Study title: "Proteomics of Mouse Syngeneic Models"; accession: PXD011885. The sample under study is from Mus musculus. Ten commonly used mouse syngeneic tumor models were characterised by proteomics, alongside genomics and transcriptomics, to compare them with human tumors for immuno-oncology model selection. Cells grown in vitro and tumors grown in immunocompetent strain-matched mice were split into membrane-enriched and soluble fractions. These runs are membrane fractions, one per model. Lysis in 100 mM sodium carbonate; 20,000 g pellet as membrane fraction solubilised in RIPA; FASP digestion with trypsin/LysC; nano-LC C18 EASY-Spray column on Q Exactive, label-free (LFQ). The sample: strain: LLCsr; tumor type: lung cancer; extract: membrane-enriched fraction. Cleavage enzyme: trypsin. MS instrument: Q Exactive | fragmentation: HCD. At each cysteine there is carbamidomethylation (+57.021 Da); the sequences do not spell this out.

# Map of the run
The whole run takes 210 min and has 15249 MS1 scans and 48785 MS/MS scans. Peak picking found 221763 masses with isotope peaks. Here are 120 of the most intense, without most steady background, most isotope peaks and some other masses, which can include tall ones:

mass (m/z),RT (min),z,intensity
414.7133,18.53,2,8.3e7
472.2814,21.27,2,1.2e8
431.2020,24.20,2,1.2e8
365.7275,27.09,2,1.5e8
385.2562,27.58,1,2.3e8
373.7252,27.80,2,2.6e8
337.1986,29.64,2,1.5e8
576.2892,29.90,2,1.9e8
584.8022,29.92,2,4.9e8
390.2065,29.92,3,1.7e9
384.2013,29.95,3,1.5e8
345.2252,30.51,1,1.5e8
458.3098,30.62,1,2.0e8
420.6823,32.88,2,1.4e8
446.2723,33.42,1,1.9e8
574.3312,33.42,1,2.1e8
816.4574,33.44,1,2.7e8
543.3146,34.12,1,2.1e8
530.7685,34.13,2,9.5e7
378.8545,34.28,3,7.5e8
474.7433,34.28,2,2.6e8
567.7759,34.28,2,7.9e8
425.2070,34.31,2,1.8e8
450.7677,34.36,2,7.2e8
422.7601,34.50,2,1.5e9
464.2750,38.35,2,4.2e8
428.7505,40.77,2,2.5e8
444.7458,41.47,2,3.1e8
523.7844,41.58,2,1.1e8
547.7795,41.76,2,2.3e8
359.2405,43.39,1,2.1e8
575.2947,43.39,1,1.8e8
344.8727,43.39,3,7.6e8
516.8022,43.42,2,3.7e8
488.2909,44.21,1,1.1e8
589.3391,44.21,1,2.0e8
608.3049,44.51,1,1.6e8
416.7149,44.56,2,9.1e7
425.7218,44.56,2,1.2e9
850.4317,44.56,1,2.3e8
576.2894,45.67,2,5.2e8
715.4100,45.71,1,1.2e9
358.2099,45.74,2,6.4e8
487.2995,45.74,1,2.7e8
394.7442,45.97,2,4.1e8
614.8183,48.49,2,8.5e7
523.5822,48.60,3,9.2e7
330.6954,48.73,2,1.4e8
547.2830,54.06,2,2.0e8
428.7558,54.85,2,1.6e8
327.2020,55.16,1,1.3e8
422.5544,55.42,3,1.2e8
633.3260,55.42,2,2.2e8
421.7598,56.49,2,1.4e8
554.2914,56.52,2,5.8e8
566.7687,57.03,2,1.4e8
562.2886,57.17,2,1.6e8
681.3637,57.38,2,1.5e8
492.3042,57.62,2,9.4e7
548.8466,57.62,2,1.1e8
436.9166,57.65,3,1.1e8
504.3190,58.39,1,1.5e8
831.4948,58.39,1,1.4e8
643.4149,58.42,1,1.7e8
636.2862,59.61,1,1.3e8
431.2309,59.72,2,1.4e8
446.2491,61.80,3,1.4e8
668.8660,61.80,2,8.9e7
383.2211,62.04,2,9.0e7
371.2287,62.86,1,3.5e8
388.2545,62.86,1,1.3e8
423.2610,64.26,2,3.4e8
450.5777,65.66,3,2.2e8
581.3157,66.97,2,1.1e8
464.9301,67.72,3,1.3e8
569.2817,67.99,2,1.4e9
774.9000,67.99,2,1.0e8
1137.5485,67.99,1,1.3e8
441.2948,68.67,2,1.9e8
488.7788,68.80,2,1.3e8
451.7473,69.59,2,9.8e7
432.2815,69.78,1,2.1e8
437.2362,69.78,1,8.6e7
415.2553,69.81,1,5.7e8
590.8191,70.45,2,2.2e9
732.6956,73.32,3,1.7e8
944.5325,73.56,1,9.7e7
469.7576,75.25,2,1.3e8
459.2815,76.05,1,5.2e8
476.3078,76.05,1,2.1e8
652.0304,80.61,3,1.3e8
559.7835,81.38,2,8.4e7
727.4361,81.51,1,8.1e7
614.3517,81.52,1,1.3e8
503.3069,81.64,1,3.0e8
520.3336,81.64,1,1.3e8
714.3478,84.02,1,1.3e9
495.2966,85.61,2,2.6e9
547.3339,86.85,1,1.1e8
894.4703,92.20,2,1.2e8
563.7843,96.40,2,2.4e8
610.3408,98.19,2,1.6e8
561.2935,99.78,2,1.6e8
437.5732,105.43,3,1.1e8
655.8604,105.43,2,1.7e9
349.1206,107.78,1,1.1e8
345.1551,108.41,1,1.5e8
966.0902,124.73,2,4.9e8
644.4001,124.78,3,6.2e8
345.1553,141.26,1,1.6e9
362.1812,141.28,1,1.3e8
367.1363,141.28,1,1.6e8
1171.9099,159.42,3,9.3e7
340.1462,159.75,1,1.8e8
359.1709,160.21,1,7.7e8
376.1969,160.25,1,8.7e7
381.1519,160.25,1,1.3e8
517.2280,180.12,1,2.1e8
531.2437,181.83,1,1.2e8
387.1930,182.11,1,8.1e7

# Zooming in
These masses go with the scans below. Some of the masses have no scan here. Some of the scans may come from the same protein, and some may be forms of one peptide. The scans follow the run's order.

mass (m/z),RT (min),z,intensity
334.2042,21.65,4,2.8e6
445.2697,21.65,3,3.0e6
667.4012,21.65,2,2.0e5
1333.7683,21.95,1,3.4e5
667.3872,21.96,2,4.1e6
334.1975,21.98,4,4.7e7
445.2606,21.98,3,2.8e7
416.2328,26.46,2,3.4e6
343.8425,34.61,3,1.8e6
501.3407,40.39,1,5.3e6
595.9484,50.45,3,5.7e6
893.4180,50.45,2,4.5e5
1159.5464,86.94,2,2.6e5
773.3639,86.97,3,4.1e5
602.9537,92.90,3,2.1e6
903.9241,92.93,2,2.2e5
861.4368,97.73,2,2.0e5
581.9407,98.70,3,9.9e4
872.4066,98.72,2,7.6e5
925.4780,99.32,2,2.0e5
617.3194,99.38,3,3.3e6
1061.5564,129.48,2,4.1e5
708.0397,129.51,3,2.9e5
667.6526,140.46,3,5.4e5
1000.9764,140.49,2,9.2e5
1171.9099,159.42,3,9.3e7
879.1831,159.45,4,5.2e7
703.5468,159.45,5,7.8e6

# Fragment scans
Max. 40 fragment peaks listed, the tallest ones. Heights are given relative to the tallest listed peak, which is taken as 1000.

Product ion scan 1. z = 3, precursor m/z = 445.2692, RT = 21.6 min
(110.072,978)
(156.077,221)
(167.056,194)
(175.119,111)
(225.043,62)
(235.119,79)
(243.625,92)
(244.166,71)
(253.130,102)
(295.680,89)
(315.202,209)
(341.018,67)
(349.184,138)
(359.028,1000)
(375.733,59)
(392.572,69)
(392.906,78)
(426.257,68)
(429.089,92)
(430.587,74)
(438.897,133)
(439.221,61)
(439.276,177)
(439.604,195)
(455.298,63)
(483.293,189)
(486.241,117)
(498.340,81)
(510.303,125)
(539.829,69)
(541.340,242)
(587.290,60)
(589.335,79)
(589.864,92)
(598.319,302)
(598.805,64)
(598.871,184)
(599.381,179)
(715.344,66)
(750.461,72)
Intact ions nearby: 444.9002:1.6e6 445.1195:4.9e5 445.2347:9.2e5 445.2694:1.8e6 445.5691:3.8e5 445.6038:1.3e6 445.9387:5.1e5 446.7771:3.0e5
Peak assignments:
mz,ion
375.733,y7^2
426.257,y8^2
455.298,a5
483.293,b5
750.461,y7
Interpretation: LVAQATSGAKFLK (uncertain)

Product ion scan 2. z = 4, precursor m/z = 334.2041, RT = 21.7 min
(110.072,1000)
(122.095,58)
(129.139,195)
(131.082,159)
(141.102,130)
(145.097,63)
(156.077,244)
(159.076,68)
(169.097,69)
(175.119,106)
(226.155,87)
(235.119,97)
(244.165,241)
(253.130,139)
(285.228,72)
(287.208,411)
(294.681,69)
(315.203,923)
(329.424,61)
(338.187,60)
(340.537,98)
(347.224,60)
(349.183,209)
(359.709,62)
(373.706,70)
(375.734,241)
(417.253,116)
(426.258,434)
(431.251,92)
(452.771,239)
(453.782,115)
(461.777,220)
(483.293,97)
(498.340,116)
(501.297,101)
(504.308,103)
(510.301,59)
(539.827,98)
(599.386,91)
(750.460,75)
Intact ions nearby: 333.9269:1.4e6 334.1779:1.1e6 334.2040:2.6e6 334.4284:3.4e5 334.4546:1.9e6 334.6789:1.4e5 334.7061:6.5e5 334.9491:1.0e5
Peak assignments:
mz,ion
375.734,y7^2
417.253,y8-H2O^2
426.258,y8^2
452.771,y9-H2O^2
461.777,y9^2
750.460,y7
Interpretation: LVAQATSGAKFLK (probable)

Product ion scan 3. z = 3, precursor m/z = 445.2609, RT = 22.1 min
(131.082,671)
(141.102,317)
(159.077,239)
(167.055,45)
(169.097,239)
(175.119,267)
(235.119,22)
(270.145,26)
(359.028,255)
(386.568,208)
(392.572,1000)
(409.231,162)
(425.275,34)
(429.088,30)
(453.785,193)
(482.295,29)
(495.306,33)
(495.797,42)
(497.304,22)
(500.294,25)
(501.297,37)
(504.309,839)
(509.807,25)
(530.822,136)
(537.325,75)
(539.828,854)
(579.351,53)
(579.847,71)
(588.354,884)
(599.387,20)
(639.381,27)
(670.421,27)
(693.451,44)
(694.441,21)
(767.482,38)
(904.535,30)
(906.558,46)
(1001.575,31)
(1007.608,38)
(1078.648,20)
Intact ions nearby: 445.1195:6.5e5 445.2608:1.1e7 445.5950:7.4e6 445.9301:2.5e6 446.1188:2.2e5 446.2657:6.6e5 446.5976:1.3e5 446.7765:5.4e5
Peak assignments:
mz,ion
131.082,a2
141.102,AP-CO internal
159.077,b2
169.097,AP internal
175.119,y1
235.119,PH internal
270.145,PAT internal
392.572,y11^3
409.231,y3
425.275,y7^2
453.785,y8^2
495.306,y9-H2O^2
495.797,y9-NH3^2
504.309,y9^2
530.822,y10-H2O^2
537.325,y4
539.828,y10^2
579.351,y11-H2O^2
579.847,y11-NH3^2
588.354,y11^2
693.451,y5
906.558,y8
1007.608,y9
1078.648,y10
Interpretation: SAPATGGVK(+28.03)KPHR (probable)

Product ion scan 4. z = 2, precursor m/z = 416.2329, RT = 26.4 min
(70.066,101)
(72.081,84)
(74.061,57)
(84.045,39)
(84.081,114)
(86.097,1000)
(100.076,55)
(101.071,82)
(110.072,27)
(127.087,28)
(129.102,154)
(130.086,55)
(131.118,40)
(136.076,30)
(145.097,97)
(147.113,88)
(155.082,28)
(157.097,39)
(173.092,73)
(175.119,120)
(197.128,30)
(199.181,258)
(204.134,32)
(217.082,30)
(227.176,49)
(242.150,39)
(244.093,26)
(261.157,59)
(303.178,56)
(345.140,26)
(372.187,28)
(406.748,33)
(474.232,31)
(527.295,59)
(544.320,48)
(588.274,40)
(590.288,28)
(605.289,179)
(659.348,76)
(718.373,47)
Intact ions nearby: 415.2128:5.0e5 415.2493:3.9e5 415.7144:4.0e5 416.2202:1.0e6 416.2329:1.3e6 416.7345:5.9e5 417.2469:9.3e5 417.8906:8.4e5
Peak assignments:
mz,ion
84.045,imm. E-H2O
84.081,imm. K-NH3
86.097,imm. L/I
101.071,imm. Q
129.102,y1-H2O
130.086,y1-NH3
147.113,y1
199.181,a2
217.082,SE internal
227.176,b2
261.157,y2
345.140,SEQ internal
372.187,y3-NH3
605.289,y5
718.373,y6
Interpretation: ILSEQNK (probable)

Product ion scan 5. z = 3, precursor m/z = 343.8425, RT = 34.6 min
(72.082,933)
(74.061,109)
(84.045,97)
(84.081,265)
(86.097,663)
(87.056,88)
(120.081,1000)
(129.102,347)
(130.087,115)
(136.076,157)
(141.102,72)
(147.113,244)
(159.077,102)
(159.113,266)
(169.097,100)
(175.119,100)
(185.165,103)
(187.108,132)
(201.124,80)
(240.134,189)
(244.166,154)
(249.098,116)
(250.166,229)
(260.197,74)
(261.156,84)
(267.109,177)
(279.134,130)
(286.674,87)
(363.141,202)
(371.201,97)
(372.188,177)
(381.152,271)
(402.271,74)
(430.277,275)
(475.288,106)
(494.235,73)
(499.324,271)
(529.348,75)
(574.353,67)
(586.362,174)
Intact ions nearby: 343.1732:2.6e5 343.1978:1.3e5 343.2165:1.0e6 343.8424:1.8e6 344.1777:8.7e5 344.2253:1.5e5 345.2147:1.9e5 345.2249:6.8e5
Peak assignments:
mz,ion
74.061,y1^2
84.045,imm. E-H2O
84.081,imm. K-NH3
86.097,imm. L/I
87.056,imm. N
120.081,imm. F
129.102,y1-H2O
130.087,y1-NH3
147.113,y1
249.098,b2-H2O
261.156,y2
267.109,b2
363.141,b3-H2O
371.201,y3-H2O
372.188,y3-NH3
381.152,b3
494.235,b4
Interpretation: EHNIFQNK (secure)

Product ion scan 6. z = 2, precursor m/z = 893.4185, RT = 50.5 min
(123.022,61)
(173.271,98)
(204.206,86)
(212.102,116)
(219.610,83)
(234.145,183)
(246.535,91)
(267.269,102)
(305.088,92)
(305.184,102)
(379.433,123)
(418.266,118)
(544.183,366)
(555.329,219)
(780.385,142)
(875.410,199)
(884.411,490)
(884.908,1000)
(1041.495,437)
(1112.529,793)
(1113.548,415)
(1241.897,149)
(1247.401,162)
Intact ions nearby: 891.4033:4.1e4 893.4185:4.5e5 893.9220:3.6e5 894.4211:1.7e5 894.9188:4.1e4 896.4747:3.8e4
Peak assignments:
mz,ion
212.102,b2-H2O
234.145,y2
305.184,y3
418.266,y4
544.183,b5-NH3
555.329,y5
780.385,y7-H2O
884.411,p-H2O^2
884.908,p-NH3^2
1041.495,y9
1112.529,y10
Interpretation: QTEDSLANEQDHLASK (probable)

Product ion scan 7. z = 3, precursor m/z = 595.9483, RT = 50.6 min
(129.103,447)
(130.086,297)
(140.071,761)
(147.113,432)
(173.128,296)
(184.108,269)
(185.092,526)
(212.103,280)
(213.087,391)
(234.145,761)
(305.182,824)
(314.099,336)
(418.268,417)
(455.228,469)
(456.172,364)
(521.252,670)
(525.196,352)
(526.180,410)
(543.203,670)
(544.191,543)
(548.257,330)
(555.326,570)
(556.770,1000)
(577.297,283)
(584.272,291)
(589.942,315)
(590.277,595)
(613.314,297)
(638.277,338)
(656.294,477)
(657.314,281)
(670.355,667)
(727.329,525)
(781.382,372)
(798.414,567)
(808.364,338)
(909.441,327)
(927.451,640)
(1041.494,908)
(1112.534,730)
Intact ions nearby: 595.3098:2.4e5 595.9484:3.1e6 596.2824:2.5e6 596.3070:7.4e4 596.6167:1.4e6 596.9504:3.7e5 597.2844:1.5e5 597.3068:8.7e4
The same neutral mass as scan 6, at another charge and at about the same time. Shared peaks include that scan's y2, y3, y4, y5, y9 and y10.
Peak assignments:
mz,ion
129.103,y1-H2O
130.086,y1-NH3
147.113,y1
212.103,b2-H2O
213.087,b2-NH3
234.145,y2
305.182,y3
418.268,y4
455.228,y8-H2O^2
456.172,b4-H2O
521.252,y9^2
543.203,b5-H2O
544.191,b5-NH3
548.257,y10-NH3^2
555.326,y5
556.770,y10^2
589.942,p-H2O^3
590.277,p-NH3^3
613.314,y11^2
656.294,b6-H2O
670.355,y6
727.329,b7-H2O
781.382,y7-NH3
798.414,y7
909.441,y8-H2O
927.451,y8
1041.494,y9
1112.534,y10
Interpretation: QTEDSLANEQDHLASK (secure)

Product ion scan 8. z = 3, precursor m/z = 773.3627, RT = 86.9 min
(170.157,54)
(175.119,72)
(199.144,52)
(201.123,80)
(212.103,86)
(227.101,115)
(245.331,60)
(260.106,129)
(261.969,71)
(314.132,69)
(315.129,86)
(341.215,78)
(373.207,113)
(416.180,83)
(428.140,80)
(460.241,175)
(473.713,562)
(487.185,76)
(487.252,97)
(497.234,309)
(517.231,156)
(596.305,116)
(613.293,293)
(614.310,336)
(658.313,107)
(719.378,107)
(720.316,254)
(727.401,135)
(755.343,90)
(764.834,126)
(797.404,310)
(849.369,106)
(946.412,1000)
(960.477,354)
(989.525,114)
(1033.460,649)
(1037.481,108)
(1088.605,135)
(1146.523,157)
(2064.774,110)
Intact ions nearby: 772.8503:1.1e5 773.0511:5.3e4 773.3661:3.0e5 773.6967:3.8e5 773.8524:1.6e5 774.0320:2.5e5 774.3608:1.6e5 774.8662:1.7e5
Peak assignments:
mz,ion
199.144,VV internal
201.123,TV internal
227.101,PE internal
314.132,SPE internal
315.129,b4
373.207,y3
416.180,b5
460.241,y4
473.713,y8^2
487.185,PEME internal
497.234,b6-H2O
517.231,y9^2
596.305,b7-H2O
614.310,b7
720.316,y6
727.401,b8
849.369,y7
946.412,y8
1033.460,y9
1146.523,y10
Interpretation: AAGDTVVIENSDISPEMESPEK (secure)

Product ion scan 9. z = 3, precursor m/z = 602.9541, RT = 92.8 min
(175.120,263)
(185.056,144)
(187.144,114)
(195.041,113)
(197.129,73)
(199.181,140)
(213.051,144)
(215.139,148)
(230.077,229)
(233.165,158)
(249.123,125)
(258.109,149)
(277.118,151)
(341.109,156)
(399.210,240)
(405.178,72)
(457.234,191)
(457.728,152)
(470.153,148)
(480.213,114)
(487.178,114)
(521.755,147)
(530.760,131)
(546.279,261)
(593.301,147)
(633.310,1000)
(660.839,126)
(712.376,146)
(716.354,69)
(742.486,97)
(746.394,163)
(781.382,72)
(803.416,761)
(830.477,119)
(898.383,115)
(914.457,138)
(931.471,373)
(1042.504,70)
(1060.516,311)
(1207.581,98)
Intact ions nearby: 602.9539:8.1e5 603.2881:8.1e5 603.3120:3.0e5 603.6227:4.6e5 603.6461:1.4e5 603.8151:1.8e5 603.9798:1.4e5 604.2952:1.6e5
Peak assignments:
mz,ion
175.120,y1
213.051,b2-NH3
230.077,b2
249.123,FE-CO internal
258.109,QE internal
277.118,FE internal
341.109,b3-NH3
399.210,y3
405.178,FEQ internal
457.234,y8-H2O^2
457.728,y8-NH3^2
470.153,b4-NH3
487.178,b4
521.755,y9-H2O^2
530.760,y9^2
546.279,y4
633.310,y5
660.839,y11^2
716.354,y12-H2O^2
746.394,y6
803.416,y7
931.471,y8
1042.504,y9-H2O
1060.516,y9
1207.581,y10
Interpretation: DNQELFEQGLSFSHR (secure)

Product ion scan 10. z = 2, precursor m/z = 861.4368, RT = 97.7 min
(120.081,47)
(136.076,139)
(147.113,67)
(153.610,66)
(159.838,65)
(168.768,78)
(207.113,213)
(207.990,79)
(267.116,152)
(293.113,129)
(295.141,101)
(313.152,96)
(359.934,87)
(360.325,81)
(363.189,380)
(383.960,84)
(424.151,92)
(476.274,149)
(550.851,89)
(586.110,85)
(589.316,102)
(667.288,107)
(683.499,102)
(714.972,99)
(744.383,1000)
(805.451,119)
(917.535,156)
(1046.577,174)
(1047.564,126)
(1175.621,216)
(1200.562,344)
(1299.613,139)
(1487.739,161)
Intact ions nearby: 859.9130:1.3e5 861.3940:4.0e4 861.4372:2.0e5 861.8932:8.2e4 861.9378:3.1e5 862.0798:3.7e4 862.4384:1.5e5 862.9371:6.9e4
Peak assignments:
mz,ion
120.081,imm. F
147.113,y1
207.113,a2
295.141,PSQ-H2O internal
313.152,PSQ internal
363.189,y3
476.274,y4
744.383,y13^2
917.535,y8
1046.577,y9
1175.621,y10
Interpretation: SFPSQEELQTVISEK (secure)

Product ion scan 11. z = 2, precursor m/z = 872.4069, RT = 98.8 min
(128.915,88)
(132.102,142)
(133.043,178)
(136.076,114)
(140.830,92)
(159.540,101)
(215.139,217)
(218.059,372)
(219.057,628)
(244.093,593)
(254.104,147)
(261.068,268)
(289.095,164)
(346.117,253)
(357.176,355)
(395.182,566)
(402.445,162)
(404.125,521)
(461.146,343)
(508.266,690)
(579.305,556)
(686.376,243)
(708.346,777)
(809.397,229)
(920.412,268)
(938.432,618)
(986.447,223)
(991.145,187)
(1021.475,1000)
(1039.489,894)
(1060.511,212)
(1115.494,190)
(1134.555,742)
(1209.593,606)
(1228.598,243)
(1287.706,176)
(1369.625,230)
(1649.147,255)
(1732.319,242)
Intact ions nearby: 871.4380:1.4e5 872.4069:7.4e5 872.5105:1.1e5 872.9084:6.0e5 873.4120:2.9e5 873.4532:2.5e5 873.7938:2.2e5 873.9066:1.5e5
Peak assignments:
mz,ion
132.102,y1
133.043,imm. C(cam)
215.139,TL internal
218.059,GC internal
244.093,QD internal
289.095,CQ internal
346.117,GCQ internal
357.176,y3-H2O
395.182,b3
404.125,CQD internal
461.146,GCQD internal
508.266,b4
579.305,b5
708.346,b6
809.397,b7
938.432,b8
1021.475,b9-H2O
1039.489,b9
1134.555,b10-H2O
1209.593,b11
1369.625,b12
Interpretation: AWHLAETETLGCQDL (secure)

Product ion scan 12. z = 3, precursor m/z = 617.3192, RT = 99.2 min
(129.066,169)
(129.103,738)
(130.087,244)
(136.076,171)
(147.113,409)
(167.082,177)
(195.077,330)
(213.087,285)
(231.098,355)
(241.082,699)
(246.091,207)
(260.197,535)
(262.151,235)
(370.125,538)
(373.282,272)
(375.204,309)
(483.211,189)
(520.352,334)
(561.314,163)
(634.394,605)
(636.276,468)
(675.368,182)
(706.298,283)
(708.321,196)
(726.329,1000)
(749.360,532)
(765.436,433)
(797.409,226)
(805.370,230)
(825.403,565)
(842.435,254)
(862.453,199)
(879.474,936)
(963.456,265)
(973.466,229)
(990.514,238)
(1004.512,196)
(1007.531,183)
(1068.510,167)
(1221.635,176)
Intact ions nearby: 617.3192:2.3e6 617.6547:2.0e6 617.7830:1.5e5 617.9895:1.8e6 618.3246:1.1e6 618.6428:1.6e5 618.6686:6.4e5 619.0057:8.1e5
Peak assignments:
mz,ion
129.103,y1-H2O
130.087,y1-NH3
147.113,y1
231.098,a2
241.082,b2-H2O
246.091,NM internal
260.197,y2
370.125,b3-H2O
373.282,y3
375.204,NFL internal
483.211,b4-H2O
520.352,y4
634.394,y5
675.368,y11^2
726.329,b6-H2O
765.436,y6
825.403,b7-H2O
862.453,y7-NH3
879.474,y7
990.514,y8-NH3
1007.531,y8
1221.635,y10
Interpretation: EEELKDVQNMNFLLK (secure)

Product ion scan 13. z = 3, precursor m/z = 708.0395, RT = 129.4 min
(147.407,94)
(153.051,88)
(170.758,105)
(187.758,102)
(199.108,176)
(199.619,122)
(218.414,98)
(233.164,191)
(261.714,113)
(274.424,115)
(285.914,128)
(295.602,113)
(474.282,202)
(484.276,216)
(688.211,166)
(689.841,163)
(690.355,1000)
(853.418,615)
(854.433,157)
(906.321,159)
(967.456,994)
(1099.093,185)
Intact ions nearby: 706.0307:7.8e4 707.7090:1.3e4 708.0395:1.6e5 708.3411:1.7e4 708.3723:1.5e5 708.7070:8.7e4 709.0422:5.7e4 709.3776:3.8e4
Peak assignments:
mz,ion
199.108,PT internal
233.164,a2
474.282,y3
484.276,PTVSV internal
689.841,y11^2
690.355,y5
853.418,y6
967.456,y7
Interpretation: LFPTVSVPSNLNYSEWLR (probable)

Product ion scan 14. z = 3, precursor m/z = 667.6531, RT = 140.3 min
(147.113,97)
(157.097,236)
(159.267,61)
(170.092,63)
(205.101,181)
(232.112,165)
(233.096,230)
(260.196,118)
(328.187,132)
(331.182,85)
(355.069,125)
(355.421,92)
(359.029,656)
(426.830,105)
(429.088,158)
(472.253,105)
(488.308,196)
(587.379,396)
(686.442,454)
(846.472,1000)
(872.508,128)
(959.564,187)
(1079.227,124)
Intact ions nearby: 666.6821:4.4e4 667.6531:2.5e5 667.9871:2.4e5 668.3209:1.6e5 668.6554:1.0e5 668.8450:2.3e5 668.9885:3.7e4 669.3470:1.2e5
Peak assignments:
mz,ion
147.113,y1
205.101,a2
233.096,b2
260.196,y2
328.187,VDL internal
488.308,y4
587.379,y5
686.442,y6
846.472,y7
959.564,y8
Interpretation: TMMFSEDEALCVVDLLK (secure)

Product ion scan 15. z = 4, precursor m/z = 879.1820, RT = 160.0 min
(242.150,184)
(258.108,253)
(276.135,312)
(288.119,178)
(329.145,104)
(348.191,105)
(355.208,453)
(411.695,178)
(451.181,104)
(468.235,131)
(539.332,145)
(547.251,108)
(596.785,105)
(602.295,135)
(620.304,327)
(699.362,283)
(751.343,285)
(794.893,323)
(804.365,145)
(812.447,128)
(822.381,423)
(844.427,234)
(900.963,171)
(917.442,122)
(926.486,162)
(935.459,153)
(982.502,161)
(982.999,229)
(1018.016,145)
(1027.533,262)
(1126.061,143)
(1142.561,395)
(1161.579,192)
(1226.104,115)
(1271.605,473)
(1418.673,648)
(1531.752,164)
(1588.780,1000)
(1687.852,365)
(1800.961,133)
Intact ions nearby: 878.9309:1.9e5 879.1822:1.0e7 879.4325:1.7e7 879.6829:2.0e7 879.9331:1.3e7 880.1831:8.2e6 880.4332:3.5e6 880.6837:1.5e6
Peak assignments:
mz,ion
242.150,LQ internal
258.108,QE internal
276.135,b2
288.119,EAS internal
329.145,QEA internal
348.191,AYL internal
355.208,y3
451.181,SEAY internal
539.332,y5
602.295,b6-H2O
620.304,b6
699.362,y6
751.343,b7
794.893,y14^2
804.365,b8-H2O
812.447,y7
822.381,b8
844.427,y15^2
900.963,y16^2
917.442,b9-H2O
926.486,y8
935.459,b9
982.502,y17^2
982.999,y17^2 M+1
1018.016,y18^2
1027.533,y9
1126.061,y20^2
1142.561,y10
1161.579,y21^2
1226.104,y22^2
1271.605,y11
1418.673,y12
1531.752,y13
1588.780,y14
1687.852,y15
Interpretation: FQSSAVMALQEASEAYLVGLFEDTNLCAIHAK (secure)

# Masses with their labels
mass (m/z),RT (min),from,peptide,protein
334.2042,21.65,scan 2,LVAQATSGAKFLK,Spata20
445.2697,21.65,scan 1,LVAQATSGAKFLK (only a guess),"Spata20, if the peptide is right"
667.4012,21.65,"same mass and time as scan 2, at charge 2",LVAQATSGAKFLK,Spata20
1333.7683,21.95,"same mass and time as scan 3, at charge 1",SAPATGGVK(+28.03)KPHR,H3c2 (or a close relative)
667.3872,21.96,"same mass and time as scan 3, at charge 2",SAPATGGVK(+28.03)KPHR,H3c2 (or a close relative)
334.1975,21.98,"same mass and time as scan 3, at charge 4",SAPATGGVK(+28.03)KPHR,H3c2 (or a close relative)
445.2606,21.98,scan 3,SAPATGGVK(+28.03)KPHR,H3c2 (or a close relative)
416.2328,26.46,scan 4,ILSEQNK,Ktn1
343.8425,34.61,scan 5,EHNIFQNK,Ktn1
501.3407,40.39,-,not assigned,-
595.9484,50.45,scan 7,QTEDSLANEQDHLASK,Ktn1
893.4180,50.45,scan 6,QTEDSLANEQDHLASK,Ktn1
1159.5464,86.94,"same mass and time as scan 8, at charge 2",AAGDTVVIENSDISPEMESPEK,Ktn1
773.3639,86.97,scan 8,AAGDTVVIENSDISPEMESPEK,Ktn1
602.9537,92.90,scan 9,DNQELFEQGLSFSHR,Mrpl44
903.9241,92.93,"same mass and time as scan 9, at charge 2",DNQELFEQGLSFSHR,Mrpl44
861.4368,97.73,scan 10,SFPSQEELQTVISEK,Ktn1
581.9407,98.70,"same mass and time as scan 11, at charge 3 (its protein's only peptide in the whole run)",AWHLAETETLGCQDL,Ltbr (rests on one peptide)
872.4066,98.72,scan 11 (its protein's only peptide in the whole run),AWHLAETETLGCQDL,Ltbr (rests on one peptide)
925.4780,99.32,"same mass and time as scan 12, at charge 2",EEELKDVQNMNFLLK,Ktn1
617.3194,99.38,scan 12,EEELKDVQNMNFLLK,Ktn1
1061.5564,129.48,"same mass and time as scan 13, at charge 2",LFPTVSVPSNLNYSEWLR,Ktn1
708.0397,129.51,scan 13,LFPTVSVPSNLNYSEWLR,Ktn1
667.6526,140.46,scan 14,TMMFSEDEALCVVDLLK,Ktn1
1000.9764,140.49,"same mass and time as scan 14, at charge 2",TMMFSEDEALCVVDLLK,Ktn1
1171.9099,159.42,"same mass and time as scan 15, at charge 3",FQSSAVMALQEASEAYLVGLFEDTNLCAIHAK,H3c2
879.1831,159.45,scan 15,FQSSAVMALQEASEAYLVGLFEDTNLCAIHAK,H3c2
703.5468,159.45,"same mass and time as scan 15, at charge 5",FQSSAVMALQEASEAYLVGLFEDTNLCAIHAK,H3c2

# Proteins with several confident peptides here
- Scans 3 and 15: 2 peptides of Histone H3.2 (H3c2, P84228). These scans cover residues 29-41 and 85-116 of its 136 residues. 1 of the peptides could also come from a close relative.
- Scans 4, 5, 6, 7, 8, 10, 12, 13 and 14: 8 peptides of Kinectin (Ktn1, Q61595). These scans cover residues 296-312, 389-396, 621-651, 705-711, 966-980, 1055-1072 and 1277-1298 of its 1327 residues.